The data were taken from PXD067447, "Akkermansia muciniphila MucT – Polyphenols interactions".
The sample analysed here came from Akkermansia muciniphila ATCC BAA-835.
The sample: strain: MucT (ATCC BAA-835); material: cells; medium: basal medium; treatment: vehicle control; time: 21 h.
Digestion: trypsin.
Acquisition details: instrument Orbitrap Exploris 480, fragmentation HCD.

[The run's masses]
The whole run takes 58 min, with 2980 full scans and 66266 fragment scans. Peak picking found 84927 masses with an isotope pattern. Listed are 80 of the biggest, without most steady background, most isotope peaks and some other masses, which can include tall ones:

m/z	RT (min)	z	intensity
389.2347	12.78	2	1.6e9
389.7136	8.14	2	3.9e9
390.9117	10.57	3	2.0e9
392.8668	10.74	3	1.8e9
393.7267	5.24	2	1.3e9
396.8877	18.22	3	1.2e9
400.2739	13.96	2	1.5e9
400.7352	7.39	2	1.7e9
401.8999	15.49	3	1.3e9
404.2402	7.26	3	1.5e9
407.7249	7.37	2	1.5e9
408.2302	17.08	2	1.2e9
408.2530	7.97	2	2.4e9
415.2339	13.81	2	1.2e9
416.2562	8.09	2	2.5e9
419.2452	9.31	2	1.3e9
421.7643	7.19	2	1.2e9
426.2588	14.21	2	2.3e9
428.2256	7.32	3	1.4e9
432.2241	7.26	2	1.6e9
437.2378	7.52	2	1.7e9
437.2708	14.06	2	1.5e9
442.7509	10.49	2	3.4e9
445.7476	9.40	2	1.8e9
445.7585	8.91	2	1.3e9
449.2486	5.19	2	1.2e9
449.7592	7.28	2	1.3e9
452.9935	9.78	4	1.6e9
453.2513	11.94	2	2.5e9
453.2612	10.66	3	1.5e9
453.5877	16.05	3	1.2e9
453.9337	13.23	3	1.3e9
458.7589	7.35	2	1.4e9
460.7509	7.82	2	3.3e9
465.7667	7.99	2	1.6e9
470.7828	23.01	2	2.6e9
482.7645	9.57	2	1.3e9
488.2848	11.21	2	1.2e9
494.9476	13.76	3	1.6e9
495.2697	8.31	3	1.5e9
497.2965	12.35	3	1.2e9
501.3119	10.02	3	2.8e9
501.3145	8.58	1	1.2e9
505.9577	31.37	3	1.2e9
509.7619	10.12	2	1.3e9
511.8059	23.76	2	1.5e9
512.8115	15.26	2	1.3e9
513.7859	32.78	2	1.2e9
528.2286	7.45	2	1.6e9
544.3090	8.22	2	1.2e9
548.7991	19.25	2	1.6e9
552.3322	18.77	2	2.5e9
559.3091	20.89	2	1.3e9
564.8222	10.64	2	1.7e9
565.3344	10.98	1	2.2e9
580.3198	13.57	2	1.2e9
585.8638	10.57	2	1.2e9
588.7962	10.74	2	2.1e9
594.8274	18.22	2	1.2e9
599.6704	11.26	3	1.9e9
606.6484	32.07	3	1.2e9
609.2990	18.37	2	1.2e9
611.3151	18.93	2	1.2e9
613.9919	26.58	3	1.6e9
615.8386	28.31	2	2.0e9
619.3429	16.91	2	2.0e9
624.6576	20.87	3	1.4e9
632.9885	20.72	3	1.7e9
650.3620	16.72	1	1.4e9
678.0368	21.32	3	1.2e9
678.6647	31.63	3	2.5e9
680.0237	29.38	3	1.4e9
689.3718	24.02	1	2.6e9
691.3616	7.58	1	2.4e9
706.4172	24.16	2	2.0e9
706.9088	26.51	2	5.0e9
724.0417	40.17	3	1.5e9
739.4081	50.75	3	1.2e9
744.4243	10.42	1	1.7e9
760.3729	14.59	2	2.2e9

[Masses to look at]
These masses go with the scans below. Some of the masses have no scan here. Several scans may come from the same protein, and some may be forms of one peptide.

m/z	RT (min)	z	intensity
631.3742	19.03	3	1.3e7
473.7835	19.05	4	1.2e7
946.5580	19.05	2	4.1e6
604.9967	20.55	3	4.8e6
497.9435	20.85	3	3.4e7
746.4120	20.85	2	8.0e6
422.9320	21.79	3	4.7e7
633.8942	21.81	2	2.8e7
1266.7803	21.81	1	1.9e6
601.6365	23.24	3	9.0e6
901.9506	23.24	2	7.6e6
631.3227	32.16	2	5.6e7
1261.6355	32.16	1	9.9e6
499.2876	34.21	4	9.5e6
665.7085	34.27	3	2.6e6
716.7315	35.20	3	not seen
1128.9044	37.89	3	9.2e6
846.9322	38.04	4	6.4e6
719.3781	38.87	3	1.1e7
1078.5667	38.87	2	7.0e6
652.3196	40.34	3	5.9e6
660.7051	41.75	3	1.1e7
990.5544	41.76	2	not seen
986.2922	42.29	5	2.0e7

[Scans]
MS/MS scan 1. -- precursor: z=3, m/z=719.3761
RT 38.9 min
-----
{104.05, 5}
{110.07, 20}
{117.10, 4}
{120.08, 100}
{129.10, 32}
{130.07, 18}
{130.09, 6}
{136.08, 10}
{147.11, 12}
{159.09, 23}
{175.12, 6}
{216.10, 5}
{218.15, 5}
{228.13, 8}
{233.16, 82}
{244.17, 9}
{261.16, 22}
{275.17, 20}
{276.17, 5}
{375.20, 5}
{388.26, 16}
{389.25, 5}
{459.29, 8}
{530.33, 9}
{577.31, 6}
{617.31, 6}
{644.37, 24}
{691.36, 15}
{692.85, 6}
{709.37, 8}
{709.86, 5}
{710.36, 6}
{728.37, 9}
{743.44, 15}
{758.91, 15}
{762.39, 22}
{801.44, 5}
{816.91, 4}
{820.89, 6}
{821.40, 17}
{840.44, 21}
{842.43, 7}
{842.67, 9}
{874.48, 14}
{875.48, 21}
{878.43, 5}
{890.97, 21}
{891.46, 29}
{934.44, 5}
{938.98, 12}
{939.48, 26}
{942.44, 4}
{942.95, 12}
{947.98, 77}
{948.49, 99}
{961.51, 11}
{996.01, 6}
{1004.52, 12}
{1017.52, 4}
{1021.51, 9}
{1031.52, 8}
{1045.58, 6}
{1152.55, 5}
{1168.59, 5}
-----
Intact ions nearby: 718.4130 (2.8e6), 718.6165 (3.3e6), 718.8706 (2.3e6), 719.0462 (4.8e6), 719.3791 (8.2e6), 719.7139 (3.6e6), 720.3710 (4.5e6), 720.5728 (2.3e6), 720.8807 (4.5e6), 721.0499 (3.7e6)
Fragment annotation: Imm-M 104.05, Imm-F 120.08, y1-H2O 129.10, y1-NH3 130.09, Imm-Y 136.08, y1 147.11, Imm-W 159.09, int(NT) 216.10, y2 218.15, int(LN) 228.13, a2 233.16, b2 261.16, y3 275.17, b3 375.20, y4 388.26, y5 459.29, y6 530.33, y7 644.37, y13 2+ 709.37, y8 743.44, y14 2+ 758.91, y15 2+ 840.44, y9 874.48, y16 2+ 890.97, y16 2+ iso1 891.46, y17-H2O 2+ 938.98, y17-NH3 2+ 939.48, y17 2+ 947.98, y17 2+ iso1 948.49, y10 961.51, b18-H2O 2+ 996.01, y18 2+ 1004.52
Proposed sequence: FLNTYVRNWSMVNAALGAK at M+1
Posterior probability: 99%

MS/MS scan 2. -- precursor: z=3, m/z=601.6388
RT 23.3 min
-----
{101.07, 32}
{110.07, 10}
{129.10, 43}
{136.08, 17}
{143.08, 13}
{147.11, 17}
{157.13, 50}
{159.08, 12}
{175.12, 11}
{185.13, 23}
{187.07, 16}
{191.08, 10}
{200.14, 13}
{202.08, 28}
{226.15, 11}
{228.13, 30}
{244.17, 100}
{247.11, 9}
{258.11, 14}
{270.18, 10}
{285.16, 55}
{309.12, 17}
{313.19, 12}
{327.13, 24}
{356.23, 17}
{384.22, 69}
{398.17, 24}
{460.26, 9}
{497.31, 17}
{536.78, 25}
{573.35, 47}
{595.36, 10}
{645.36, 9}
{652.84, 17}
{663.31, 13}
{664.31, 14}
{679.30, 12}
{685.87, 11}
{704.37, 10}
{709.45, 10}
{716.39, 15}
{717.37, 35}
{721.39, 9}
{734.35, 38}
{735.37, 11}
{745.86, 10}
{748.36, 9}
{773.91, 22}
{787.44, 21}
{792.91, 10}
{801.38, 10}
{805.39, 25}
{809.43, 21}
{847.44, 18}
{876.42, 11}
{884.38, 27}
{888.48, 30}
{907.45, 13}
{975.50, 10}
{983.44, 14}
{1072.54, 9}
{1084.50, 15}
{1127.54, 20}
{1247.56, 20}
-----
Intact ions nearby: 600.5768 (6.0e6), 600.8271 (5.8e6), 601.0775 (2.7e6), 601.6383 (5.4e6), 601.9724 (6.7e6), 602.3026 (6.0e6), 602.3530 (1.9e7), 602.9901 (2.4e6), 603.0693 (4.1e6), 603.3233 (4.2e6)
Fragment annotation: Imm-Q 101.07, y1-H2O 129.10, Imm-Y 136.08, y1 147.11, a2 157.13, b2 185.13, y2-H2O 226.15, y2 244.17, int(GEA) 258.11, b3 313.19, y6-NH3 704.37, y6 721.39, y13 2+ 745.86, y14-NH3 2+ 801.38, y8 907.45, y10 1127.54
Proposed sequence: ALQYTVGYGEAKYDPK
Posterior probability: 90%

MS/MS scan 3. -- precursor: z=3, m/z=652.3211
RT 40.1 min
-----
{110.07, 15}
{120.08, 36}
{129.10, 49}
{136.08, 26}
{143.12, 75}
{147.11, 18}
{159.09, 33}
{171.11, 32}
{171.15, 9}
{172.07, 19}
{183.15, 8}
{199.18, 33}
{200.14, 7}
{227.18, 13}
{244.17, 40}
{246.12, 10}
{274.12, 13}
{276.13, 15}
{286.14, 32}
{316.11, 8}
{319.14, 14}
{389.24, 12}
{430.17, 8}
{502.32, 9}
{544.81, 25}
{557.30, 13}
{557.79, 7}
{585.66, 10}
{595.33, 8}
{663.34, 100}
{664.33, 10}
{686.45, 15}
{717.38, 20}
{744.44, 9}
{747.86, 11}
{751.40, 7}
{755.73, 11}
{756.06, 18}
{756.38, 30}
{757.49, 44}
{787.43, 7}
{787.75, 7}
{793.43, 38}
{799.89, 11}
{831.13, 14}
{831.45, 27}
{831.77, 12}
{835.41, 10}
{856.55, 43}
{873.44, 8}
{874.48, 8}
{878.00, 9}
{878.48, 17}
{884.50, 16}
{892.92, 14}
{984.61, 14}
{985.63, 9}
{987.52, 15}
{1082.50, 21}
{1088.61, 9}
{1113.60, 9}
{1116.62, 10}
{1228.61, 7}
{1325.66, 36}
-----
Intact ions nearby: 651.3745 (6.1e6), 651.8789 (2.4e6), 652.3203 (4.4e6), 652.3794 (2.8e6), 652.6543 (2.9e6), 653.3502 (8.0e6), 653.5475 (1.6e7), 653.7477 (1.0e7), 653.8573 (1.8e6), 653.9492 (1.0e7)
Fragment annotation: Imm-F 120.08, y1-H2O 129.10, a2 143.12, y1 147.11, Imm-W 159.09, b2 171.11, y2 244.17, int(SW-CO) 246.12, int(SW) 274.12, b3 286.14, y9 2+ 557.30, y11 2+ 663.34, y12-NH3 2+ 747.86, y12 2+ 756.38, y13 2+ 799.89, y14 2+ 835.41, y15 2+ 892.92, y10 1228.61, y11 1325.66
Proposed sequence: GLDASWPDTNFRGFFPK
Posterior probability: 99%

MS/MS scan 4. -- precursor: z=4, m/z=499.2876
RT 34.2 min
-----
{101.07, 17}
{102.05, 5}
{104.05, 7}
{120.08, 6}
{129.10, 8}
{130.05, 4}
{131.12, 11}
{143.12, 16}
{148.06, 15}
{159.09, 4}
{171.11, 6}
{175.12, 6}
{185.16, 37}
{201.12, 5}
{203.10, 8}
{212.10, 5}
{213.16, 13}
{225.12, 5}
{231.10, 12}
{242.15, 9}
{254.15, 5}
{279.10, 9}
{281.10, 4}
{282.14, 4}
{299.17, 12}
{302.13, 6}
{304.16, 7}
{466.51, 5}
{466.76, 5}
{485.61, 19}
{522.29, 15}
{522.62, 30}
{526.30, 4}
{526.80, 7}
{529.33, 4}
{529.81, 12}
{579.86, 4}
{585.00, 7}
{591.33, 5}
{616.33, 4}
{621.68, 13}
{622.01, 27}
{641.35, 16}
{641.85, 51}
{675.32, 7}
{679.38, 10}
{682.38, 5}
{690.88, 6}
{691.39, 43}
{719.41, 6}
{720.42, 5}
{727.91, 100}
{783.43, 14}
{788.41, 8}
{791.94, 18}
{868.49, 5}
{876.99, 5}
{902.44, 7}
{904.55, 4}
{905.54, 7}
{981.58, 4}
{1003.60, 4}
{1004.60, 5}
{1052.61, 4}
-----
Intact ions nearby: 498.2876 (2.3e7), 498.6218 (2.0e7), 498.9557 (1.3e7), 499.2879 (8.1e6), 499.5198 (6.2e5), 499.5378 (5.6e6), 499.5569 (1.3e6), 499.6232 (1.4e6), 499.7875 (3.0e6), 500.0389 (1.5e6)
Fragment annotation: Imm-Q 101.07, Imm-E 102.05, Imm-W 159.09, y1 175.12, b2-NH3 225.12, b2 242.15, b3-NH3 282.14, b3 299.17, y2 304.16, y11 3+ 485.61, y14 3+ 585.00, y10 2+ 679.38, y11 2+ 727.91, y12-NH3 2+ 783.43, y12 2+ 791.94, y14 2+ 876.99
Proposed sequence: IQGIQPLWKEVLREER
Posterior probability: 99%

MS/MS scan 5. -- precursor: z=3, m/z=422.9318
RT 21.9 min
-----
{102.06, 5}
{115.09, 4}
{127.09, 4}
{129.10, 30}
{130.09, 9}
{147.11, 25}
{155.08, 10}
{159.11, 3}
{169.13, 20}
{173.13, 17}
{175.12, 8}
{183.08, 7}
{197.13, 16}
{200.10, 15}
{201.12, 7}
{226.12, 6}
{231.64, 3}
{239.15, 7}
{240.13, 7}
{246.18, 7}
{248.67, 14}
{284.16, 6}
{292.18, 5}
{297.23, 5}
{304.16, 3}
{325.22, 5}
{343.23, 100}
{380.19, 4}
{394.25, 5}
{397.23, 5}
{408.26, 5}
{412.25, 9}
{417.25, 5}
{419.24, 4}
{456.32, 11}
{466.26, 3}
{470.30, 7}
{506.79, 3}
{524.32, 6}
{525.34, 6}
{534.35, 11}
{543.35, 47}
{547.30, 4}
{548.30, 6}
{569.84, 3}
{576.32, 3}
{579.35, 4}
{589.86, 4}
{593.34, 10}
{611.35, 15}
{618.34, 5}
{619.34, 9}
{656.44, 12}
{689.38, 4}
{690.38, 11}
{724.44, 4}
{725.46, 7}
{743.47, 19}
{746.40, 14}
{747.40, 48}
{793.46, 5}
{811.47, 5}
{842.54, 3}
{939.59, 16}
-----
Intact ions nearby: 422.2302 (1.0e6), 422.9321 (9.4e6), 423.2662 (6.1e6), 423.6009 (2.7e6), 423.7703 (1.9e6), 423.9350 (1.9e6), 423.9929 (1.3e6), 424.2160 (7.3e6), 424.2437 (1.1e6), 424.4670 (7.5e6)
Fragment annotation: y1-H2O 129.10, y1-NH3 130.09, y1 147.11, int(PV-CO) 169.13, int(SL-CO) 173.13, b2-NH3 183.08, int(PV) 197.13, b2 200.10, int(SL) 201.12, y2 246.18, int(PVS) 284.16, y3-H2O 325.22, y3 343.23, b8-H2O 2+ 397.23, int(KPVS) 412.25, y4 456.32, y9 2+ 470.30, b5 524.32, y5-H2O 525.34, y10 2+ 534.35, y5 543.35, y11-NH3 2+ 589.86, b6-H2O 593.34, b6 611.35, y6 656.44, b7 724.44, y7-H2O 725.46, y7 743.47, b8-H2O 793.46, b8 811.47, y8 842.54, y9 939.59
Proposed sequence: AQKPVSLSIPVK
Posterior probability: 99%

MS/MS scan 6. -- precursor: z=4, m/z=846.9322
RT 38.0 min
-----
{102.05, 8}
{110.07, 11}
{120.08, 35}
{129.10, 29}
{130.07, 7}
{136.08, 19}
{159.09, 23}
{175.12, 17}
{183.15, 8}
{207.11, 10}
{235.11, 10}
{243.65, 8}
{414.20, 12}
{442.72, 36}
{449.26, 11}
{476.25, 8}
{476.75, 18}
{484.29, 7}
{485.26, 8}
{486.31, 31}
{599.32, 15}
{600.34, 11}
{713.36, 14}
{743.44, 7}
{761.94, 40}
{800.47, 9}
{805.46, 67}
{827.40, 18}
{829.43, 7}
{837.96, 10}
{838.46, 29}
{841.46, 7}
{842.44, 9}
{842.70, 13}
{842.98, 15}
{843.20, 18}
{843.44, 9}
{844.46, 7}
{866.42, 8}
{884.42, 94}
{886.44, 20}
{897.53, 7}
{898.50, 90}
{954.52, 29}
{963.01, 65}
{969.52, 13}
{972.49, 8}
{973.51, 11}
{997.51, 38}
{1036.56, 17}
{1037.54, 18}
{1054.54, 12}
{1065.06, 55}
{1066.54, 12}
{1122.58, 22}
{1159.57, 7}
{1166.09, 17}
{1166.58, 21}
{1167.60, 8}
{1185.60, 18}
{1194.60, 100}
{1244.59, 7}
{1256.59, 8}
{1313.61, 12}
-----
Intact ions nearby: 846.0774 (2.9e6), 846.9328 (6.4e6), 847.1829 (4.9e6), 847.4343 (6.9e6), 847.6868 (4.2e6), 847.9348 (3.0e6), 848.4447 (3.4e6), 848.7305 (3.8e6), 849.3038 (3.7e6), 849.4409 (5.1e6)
Fragment annotation: Imm-E 102.05, Imm-F 120.08, Imm-W 159.09, y1 175.12, y4 2+ 243.65, b8 2+ 414.20, b9 2+ 442.72, y9 2+ 449.26, b4 484.29, y4 486.31, b5 599.32, b7 713.36, y7 743.44, y15 2+ 761.94, y8 800.47, y16 2+ 805.46, b8 827.40, b9-H2O 866.42, b9 884.42, y9 897.53, y17 2+ 898.50, y18 2+ 963.01, b10 997.51, y19 2+ 1036.56, b11 1054.54, y20 2+ 1065.06, y11-NH3 1066.54, y21 2+ 1122.58, y22 2+ 1166.09, y23-H2O 2+ 1185.60, y23 2+ 1194.60, b24 2+ 1244.59, b13 1256.59, b14 1313.61
Proposed sequence: LRVDDGGNGIGSDGFEWSGLRLEGPGGTVPLTR
Posterior probability: 99%

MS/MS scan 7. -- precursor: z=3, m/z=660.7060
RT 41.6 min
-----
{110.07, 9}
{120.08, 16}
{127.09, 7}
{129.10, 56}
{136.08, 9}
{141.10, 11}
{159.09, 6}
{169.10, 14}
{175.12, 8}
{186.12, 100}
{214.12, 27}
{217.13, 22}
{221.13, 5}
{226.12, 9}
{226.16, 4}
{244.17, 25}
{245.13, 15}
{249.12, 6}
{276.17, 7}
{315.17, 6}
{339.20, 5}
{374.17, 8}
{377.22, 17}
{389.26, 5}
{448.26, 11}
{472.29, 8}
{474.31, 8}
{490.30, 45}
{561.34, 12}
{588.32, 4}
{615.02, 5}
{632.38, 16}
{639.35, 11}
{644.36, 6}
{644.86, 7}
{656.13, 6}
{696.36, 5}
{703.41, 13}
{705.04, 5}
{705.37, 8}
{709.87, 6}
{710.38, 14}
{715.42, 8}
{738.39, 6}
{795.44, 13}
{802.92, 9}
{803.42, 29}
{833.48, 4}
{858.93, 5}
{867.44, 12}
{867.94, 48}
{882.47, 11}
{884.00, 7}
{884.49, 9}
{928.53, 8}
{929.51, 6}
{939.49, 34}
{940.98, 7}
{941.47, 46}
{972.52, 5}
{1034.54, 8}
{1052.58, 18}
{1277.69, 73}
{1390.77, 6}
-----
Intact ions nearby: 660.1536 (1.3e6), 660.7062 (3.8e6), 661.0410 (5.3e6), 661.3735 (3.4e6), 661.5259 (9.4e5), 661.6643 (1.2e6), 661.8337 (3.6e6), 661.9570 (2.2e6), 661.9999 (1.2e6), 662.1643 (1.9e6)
Fragment annotation: Imm-F 120.08, y1-H2O 129.10, Imm-Y 136.08, a2 186.12, b2 214.12, int(FP-CO) 217.13, int(TF-CO) 221.13, int(PQ) 226.12, y2-H2O 226.16, y2 244.17, int(FP) 245.13, int(TF) 249.12, int(FK) 276.17, b3 315.17, int(IPQ) 339.20, int(TFK) 377.22, int(FKI) 389.26, y4 448.26, int(TFKI) 490.30, y5 561.34, y6 632.38, y12 2+ 639.35, b6 703.41, b13 2+ 710.38, y7 795.44, y15 2+ 833.48, y8 882.47, y16 2+ 884.00, b8 928.53, y9 939.49, y10 1052.58, y12 1277.69, y13 1390.77
Proposed sequence: NVTFKIPQLGSYALGFPK
Posterior probability: 99%

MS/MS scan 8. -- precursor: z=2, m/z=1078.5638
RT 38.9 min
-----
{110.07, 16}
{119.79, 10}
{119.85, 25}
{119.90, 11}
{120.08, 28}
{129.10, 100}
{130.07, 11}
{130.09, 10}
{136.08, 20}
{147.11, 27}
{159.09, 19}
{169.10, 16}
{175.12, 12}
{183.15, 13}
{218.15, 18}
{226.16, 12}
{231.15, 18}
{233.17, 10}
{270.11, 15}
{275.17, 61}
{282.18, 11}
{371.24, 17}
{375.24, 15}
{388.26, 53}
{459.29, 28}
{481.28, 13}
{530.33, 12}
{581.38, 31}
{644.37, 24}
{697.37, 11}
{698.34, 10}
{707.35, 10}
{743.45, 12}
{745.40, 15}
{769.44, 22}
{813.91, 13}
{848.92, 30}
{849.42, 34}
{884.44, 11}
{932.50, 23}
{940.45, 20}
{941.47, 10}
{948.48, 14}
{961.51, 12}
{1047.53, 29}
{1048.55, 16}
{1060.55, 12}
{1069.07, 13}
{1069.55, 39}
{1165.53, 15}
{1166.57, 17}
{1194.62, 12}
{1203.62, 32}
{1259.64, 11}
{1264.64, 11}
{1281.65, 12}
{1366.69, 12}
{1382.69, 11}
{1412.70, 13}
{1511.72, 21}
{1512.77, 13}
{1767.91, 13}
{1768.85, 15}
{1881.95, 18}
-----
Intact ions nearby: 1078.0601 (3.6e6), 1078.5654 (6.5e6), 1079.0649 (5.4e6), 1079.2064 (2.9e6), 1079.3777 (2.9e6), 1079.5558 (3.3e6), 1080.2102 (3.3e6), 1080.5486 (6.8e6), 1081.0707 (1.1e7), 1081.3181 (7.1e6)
Fragment annotation: Imm-F 120.08, y1-H2O 129.10, y1-NH3 130.09, Imm-Y 136.08, y1 147.11, Imm-W 159.09, y2 218.15, a2 233.17, y3 275.17, y4 388.26, y5 459.29, y6 530.33, y7 644.37, b11-NH3 2+ 698.34, y8 743.45, b14 2+ 848.92, b14 2+ iso1 849.42, b15 2+ 884.44, y10 961.51, precursor-H2O 2+ 1069.07, precursor-NH3 2+ 1069.55, b9 1194.62, b10 1281.65, b11 1412.70, b12 1511.72
Proposed sequence: FLNTYVRNWSMVNAALGAK at M+1
Posterior probability: 99%

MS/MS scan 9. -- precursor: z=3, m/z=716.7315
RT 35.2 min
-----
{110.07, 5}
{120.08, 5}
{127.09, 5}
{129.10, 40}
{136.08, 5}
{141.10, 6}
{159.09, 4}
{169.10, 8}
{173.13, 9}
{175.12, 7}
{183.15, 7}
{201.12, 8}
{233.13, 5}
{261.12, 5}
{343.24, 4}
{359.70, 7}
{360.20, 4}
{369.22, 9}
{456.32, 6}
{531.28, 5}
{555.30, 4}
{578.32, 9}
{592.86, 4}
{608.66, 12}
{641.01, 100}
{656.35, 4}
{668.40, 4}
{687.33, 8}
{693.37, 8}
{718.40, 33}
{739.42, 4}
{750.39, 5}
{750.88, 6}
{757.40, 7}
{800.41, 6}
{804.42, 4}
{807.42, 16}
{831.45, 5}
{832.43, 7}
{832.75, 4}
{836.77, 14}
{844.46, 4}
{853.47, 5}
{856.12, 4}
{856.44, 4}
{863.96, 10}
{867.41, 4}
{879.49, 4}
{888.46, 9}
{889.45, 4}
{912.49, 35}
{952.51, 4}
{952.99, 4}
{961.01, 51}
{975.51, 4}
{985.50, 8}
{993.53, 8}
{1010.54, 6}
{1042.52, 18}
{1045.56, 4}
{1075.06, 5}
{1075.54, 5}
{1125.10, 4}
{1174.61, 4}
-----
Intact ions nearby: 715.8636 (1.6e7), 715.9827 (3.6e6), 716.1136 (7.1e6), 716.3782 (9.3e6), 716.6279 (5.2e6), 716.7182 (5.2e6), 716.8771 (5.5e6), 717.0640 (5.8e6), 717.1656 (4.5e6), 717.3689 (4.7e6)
Fragment annotation: Imm-F 120.08, Imm-Y 136.08, y1 175.12, y9 2+ 578.32, y15 3+ 608.66, y16 3+ 641.01, y11 2+ 693.37, y12 2+ 750.88, y13 2+ 807.42, y14 2+ 863.96, y7 912.49, y16-NH3 2+ 952.51, y16 2+ 961.01, y17 2+ 1010.54
Proposed sequence: KVPPIIDTESRFLNTYVR
Posterior probability: 99%
Another precursor seems to contribute: KITIPDPNNIGPMTTWPPR (3+), giving b3 343.24, y3 369.22, b4 456.32, y4 555.30, y5 656.35, y6 757.40, b8 879.49, y8 985.50, b9 993.53, y9 1042.52

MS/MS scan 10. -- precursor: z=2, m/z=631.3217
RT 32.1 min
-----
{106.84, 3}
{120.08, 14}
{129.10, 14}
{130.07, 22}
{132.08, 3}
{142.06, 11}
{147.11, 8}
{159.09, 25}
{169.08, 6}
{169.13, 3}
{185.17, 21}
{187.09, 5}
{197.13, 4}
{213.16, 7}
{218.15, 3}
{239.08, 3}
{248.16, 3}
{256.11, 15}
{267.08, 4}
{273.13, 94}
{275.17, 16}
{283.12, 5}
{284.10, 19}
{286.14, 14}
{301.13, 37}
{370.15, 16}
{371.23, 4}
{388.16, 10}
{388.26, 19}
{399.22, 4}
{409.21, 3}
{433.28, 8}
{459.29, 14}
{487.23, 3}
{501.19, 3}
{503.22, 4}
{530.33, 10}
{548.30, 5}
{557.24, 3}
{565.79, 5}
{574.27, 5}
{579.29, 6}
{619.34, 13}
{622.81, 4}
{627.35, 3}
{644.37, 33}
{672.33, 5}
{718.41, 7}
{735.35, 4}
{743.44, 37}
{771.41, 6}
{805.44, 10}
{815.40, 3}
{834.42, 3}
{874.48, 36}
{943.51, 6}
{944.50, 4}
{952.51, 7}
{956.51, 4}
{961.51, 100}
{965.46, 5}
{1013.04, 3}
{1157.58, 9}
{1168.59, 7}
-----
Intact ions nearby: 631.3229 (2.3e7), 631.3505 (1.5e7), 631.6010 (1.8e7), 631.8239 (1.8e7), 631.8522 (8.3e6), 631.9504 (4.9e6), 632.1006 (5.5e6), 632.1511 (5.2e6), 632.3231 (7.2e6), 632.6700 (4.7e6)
Fragment annotation: y1-H2O 129.10, y1 147.11, Imm-W 159.09, y2 218.15, a2 273.13, y3 275.17, b2-H2O 283.12, b2-NH3 284.10, b2 301.13, b3-H2O 370.15, y4-NH3 371.23, b3 388.16, y4 388.26, y5 459.29, b4-H2O 501.19, y6 530.33, y11-NH3 2+ 565.79, precursor-NH3 2+ 622.81, y7-NH3 627.35, y7 644.37, y8 743.44, y9 874.48, y10 961.51
Proposed sequence: NWSMVNAALGAK
Posterior probability: 99%

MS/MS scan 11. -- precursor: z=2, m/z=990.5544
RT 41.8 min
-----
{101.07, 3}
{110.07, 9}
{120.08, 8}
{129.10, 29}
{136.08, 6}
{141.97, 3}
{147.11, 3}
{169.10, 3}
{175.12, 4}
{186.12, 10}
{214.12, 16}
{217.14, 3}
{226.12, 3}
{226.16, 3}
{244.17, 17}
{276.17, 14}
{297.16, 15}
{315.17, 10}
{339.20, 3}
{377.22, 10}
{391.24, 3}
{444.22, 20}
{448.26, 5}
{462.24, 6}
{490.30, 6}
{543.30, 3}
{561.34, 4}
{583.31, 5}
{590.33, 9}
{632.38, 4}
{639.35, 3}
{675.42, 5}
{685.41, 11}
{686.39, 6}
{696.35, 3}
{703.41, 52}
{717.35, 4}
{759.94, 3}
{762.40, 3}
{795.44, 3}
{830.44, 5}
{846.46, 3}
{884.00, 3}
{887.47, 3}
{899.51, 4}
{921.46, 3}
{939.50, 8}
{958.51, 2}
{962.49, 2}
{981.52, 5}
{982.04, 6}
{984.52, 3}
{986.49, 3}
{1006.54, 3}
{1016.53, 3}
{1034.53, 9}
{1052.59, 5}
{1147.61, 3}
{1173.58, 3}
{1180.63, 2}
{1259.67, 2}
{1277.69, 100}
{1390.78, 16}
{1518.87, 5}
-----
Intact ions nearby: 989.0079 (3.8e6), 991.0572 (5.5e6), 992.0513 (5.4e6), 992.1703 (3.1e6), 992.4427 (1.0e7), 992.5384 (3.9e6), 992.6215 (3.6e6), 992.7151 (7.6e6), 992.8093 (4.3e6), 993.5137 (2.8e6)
Same neutral mass as scan 7, in a different charge state and at about the same time. Recurring here: scan 7's y6, y7, y9, y10, y12, y12 2+, y13 and y16 2+.
Fragment annotation: Imm-Q 101.07, Imm-F 120.08, y1-H2O 129.10, Imm-Y 136.08, y1 147.11, a2 186.12, b2 214.12, int(PQ) 226.12, y2-H2O 226.16, y2 244.17, int(FK) 276.17, b3-H2O 297.16, b3 315.17, int(IPQ) 339.20, int(TFK) 377.22, y3 391.24, b4-H2O 444.22, y4 448.26, b4 462.24, int(TFKI) 490.30, y5 561.34, b5 590.33, y6 632.38, y12 2+ 639.35, a6 675.42, b6-H2O 685.41, b6-NH3 686.39, b6 703.41, y14 2+ 759.94, y7 795.44, y16 2+ 884.00, y9 939.50, precursor-NH3 2+ 982.04, y10 1052.59, y11 1180.63, y12-H2O 1259.67, y12 1277.69, y13 1390.78, y14 1518.87
Proposed sequence: NVTFKIPQLGSYALGFPK
Posterior probability: 99%

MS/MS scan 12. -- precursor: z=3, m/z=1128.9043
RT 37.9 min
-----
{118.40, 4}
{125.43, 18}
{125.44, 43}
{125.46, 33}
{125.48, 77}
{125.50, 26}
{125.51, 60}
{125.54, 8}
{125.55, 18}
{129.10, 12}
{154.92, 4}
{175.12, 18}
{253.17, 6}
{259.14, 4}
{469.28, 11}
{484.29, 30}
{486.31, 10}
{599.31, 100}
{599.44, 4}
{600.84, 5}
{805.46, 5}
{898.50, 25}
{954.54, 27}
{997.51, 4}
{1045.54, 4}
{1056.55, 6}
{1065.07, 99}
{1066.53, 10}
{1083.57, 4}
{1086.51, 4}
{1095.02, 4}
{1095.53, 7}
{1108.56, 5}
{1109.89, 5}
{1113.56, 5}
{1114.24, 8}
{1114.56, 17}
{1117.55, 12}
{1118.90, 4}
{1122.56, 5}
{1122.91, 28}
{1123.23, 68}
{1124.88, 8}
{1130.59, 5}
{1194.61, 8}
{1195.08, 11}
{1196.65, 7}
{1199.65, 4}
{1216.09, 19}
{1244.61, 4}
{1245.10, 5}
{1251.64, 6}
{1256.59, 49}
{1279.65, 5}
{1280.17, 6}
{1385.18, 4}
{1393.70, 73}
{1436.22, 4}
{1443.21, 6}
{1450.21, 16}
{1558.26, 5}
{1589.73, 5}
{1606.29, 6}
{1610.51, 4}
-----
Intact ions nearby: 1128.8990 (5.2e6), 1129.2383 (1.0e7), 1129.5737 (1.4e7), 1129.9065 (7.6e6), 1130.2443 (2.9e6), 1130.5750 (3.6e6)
Same neutral mass as scan 6, in a different charge state and at about the same time. The peaks in common include that scan's b24 2+, y1, y4, y16 2+, y17 2+, y20 2+, y21 2+ and y23 2+.
Fragment annotation: y1 175.12, b2-NH3 253.17, y2-NH3 259.14, y4-NH3 469.28, b4 484.29, y4 486.31, b5 599.31, y16 2+ 805.46, y17 2+ 898.50, y10 954.54, b10 997.51, y20-NH3 2+ 1056.55, y20 2+ 1065.07, y11 1083.57, b21-NH3 2+ 1086.51, b21 2+ 1095.02, b21 2+ iso1 1095.53, y21-H2O 2+ 1113.56, y21 2+ 1122.56, precursor-H2O 3+ 1122.91, precursor-NH3 3+ 1123.23, y23 2+ 1194.61, y12 1196.65, b23 2+ 1216.09, b24 2+ 1244.61, b13 1256.59, y25 2+ 1279.65, y28-NH3 2+ 1385.18, y28 2+ 1393.70, b29 2+ 1450.21, y31 2+ 1558.26, b16 1589.73
Proposed sequence: LRVDDGGNGIGSDGFEWSGLRLEGPGGTVPLTR
Posterior probability: 90%

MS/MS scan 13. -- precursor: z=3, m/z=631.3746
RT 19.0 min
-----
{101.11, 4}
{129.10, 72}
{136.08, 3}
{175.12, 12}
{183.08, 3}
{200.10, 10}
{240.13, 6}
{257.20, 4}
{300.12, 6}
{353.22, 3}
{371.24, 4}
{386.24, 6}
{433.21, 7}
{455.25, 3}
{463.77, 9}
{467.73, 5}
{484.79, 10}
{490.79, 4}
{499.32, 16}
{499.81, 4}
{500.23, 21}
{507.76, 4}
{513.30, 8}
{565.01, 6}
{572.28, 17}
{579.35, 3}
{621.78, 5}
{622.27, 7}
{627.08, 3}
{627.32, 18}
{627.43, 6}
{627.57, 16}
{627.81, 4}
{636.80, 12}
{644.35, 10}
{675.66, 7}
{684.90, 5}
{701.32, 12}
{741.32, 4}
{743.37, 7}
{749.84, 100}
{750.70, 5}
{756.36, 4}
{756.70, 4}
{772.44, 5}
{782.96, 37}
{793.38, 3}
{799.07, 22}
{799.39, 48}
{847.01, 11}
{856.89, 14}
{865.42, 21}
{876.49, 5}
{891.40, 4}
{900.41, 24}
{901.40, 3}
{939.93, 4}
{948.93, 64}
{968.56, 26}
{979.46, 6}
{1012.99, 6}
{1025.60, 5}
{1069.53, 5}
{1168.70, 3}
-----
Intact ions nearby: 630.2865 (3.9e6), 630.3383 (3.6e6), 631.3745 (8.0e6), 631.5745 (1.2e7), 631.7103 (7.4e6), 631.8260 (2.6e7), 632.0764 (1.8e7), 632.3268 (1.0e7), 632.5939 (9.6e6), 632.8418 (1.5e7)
Relative to scan 5, this peptide measures about 625.33 Da heavier. Recurring here: that scan's b2. Shifted by that mass, divided by the ion's charge: that scan's y1 to 772.44 (y7 here), y3 to 968.56 (y9 here), y9 2+ to 782.96 (y15 2+ here), y10 2+ to 847.01 (y16 2+ here).
Fragment annotation: Imm-K 101.11, y1 175.12, b2-NH3 183.08, b2 200.10, y9 2+ 484.79, y16 3+ 565.01, y6-NH3 627.32, y6 644.35, y13 2+ 684.90, y7 772.44, y15 2+ 782.96, y16 2+ 847.01, y9 968.56
Proposed sequence: AQKPVSLSIPVKGGQQVR
Posterior probability: 90%

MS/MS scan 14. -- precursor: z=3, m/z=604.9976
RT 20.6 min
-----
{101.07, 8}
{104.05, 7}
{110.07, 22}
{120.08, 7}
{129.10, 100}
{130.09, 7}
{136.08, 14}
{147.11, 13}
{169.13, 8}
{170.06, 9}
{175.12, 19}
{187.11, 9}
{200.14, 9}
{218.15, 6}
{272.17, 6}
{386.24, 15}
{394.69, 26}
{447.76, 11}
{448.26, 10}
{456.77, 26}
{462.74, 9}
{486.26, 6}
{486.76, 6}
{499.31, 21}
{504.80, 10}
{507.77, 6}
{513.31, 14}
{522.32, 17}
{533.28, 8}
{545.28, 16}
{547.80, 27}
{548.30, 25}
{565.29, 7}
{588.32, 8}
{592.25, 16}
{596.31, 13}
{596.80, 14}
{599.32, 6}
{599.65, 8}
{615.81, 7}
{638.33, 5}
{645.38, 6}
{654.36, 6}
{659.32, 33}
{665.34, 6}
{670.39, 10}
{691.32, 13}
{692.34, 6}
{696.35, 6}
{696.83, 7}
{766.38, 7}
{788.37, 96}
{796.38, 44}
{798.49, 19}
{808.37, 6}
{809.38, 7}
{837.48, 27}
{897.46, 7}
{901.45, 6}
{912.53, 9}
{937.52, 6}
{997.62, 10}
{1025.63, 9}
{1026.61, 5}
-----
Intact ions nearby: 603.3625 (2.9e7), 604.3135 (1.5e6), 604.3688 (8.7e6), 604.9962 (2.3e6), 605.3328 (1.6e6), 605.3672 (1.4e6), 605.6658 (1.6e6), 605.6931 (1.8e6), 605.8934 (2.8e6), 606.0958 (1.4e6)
Fragment annotation: Imm-Q 101.07, y1 175.12, y7 2+ 394.69, b8-H2O 2+ 447.76, b8-NH3 2+ 448.26, b8 2+ 456.77, b9-NH3 2+ 504.80, b9 2+ 513.31, y5 592.25, precursor-NH3 3+ 599.32, precursor-NH3 3+ iso1 599.65, b6 670.39, y6 691.32, y7 788.37, b7 798.49, y8 901.45, b8 912.53
Proposed sequence: SAIRELKNIPVEQGCR
Posterior probability: 90%

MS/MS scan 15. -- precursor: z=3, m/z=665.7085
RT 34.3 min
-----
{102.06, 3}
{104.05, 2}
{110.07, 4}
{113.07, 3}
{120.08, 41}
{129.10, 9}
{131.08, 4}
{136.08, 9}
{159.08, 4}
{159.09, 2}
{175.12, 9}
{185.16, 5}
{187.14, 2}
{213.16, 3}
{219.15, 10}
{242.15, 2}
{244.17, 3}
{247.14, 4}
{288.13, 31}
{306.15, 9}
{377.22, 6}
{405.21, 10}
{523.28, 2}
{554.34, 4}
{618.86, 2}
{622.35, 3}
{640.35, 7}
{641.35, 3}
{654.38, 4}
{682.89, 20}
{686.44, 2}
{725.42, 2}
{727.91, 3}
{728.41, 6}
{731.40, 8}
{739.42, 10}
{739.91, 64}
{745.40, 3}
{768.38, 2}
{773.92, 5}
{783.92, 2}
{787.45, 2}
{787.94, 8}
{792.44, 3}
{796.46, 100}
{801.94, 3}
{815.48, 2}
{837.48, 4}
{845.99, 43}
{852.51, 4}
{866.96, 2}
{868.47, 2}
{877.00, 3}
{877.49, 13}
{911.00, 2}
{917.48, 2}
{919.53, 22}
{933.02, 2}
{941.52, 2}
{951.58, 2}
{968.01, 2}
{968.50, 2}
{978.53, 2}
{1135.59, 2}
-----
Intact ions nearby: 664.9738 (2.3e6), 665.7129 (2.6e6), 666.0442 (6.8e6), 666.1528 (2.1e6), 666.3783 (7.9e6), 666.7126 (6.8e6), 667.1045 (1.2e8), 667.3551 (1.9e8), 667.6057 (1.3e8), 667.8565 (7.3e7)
Fragment annotation: Imm-E 102.06, Imm-W 159.09, y1 175.12, b2 242.15, b5-H2O 523.28, y11 2+ 727.91, y12-NH3 2+ 783.92, y12 2+ 792.44, b14-H2O 2+ 837.48, y14-H2O 2+ 868.47, y14 2+ 877.49, b15 2+ 911.00, y15-NH3 2+ 933.02, y15 2+ 941.52
Proposed sequence: IQGIQ[+0.9840]PLWKEVLREER
Posterior probability: 30%

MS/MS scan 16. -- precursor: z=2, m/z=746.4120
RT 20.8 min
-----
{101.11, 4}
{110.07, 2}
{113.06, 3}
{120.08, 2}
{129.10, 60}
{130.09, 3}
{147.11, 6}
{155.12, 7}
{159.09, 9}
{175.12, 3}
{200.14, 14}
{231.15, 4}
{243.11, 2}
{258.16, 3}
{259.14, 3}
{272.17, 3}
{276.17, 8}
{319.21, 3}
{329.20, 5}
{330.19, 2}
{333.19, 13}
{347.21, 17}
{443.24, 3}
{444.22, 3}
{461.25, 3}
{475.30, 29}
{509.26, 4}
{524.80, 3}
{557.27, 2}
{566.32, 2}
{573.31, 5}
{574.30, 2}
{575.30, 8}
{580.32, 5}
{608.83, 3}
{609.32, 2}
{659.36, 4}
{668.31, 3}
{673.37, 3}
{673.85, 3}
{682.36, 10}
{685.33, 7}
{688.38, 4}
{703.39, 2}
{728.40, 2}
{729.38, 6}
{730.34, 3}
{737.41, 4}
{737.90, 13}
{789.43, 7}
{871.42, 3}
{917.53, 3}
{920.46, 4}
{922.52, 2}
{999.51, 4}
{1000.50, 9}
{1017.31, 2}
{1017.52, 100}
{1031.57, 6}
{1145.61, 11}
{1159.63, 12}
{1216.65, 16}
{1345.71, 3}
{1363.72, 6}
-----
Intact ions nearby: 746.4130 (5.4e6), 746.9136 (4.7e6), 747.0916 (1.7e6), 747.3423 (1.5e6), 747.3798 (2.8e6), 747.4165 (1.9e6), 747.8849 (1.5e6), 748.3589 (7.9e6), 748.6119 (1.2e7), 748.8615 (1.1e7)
Fragment annotation: a1 101.11, Imm-F 120.08, y1-H2O 129.10, y1-NH3 130.09, y1 147.11, Imm-W 159.09, int(AK) 200.14, int(NQ) 243.11, b2-H2O 258.16, b2-NH3 259.14, b2 276.17, a3 319.21, b3-H2O 329.20, y2 333.19, b3 347.21, int(PMTL) 443.24, y3-NH3 444.22, y3 461.25, b4 475.30, y8 2+ 509.26, int(PMTLN) 557.27, y9 2+ 573.31, y4 575.30, b10 2+ 580.32, y10 2+ 608.83, y11-NH3 2+ 673.85, y11 2+ 682.36, int(PMTLNQ) 685.33, y5 688.38, b6 703.39, precursor-H2O 2+ 737.41, precursor-NH3 2+ 737.90, y6 789.43, b8 917.53, y7 920.46, y8-H2O 999.51, y8-NH3 1000.50, y8 1017.52, b9 1031.57, y9 1145.61, b10 1159.63, y10 1216.65, b11 1345.71, y11 1363.72
Proposed sequence: KFAKPMTLNQWK
Posterior probability: 99%

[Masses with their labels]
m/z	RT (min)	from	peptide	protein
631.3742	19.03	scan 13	AQKPVSLSIPVKGGQQVR	PDZ domain-containing protein (B2UPN8)
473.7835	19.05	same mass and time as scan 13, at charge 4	AQKPVSLSIPVKGGQQVR	PDZ domain-containing protein (B2UPN8)
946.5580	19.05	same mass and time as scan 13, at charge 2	AQKPVSLSIPVKGGQQVR	PDZ domain-containing protein (B2UPN8)
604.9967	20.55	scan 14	SAIRELKNIPVEQGCR	PDZ domain-containing protein (B2UPN8)
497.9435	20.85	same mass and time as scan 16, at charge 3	KFAKPMTLNQWK	PDZ domain-containing protein (B2UPN8)
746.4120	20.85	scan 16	KFAKPMTLNQWK	PDZ domain-containing protein (B2UPN8)
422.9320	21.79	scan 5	AQKPVSLSIPVK	PDZ domain-containing protein (B2UPN8)
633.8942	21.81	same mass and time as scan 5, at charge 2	AQKPVSLSIPVK	PDZ domain-containing protein (B2UPN8)
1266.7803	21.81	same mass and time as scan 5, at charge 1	AQKPVSLSIPVK	PDZ domain-containing protein (B2UPN8)
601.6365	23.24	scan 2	ALQYTVGYGEAKYDPK	PDZ domain-containing protein (B2UPN8)
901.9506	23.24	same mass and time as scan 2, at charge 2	ALQYTVGYGEAKYDPK	PDZ domain-containing protein (B2UPN8)
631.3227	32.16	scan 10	NWSMVNAALGAK	PDZ domain-containing protein (B2UPN8)
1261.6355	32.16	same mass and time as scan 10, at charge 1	NWSMVNAALGAK	PDZ domain-containing protein (B2UPN8)
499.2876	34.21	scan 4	IQGIQPLWKEVLREER	PDZ domain-containing protein (B2UPN8)
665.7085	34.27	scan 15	IQGIQ[+0.9840]PLWKEVLREER (only a guess)	PDZ domain-containing protein (B2UPN8), if the peptide is right
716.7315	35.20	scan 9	KVPPIIDTESRFLNTYVR	PDZ domain-containing protein (B2UPN8)
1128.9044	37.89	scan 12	LRVDDGGNGIGSDGFEWSGLRLEGPGGTVPLTR	PDZ domain-containing protein (B2UPN8)
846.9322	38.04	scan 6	LRVDDGGNGIGSDGFEWSGLRLEGPGGTVPLTR	PDZ domain-containing protein (B2UPN8)
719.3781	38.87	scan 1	FLNTYVRNWSMVNAALGAK at M+1	PDZ domain-containing protein (B2UPN8)
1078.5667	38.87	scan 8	FLNTYVRNWSMVNAALGAK at M+1	PDZ domain-containing protein (B2UPN8)
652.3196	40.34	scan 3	GLDASWPDTNFRGFFPK	PDZ domain-containing protein (B2UPN8)
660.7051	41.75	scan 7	NVTFKIPQLGSYALGFPK	PDZ domain-containing protein (B2UPN8)
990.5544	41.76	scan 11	NVTFKIPQLGSYALGFPK	PDZ domain-containing protein (B2UPN8)
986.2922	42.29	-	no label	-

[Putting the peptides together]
- Scans 1, 2, 3, 4, 5, 6, 7, 8, 9, 10, 11, 12, 13, 14 and 16: 12 peptides of PDZ domain-containing protein (Amuc_2107, B2UPN8). These scans cover residues 331-342, 376-392, 486-568, 625-642, 971-1000 and 1007-1022 of its 1458 residues. Scan 15 may belong here too.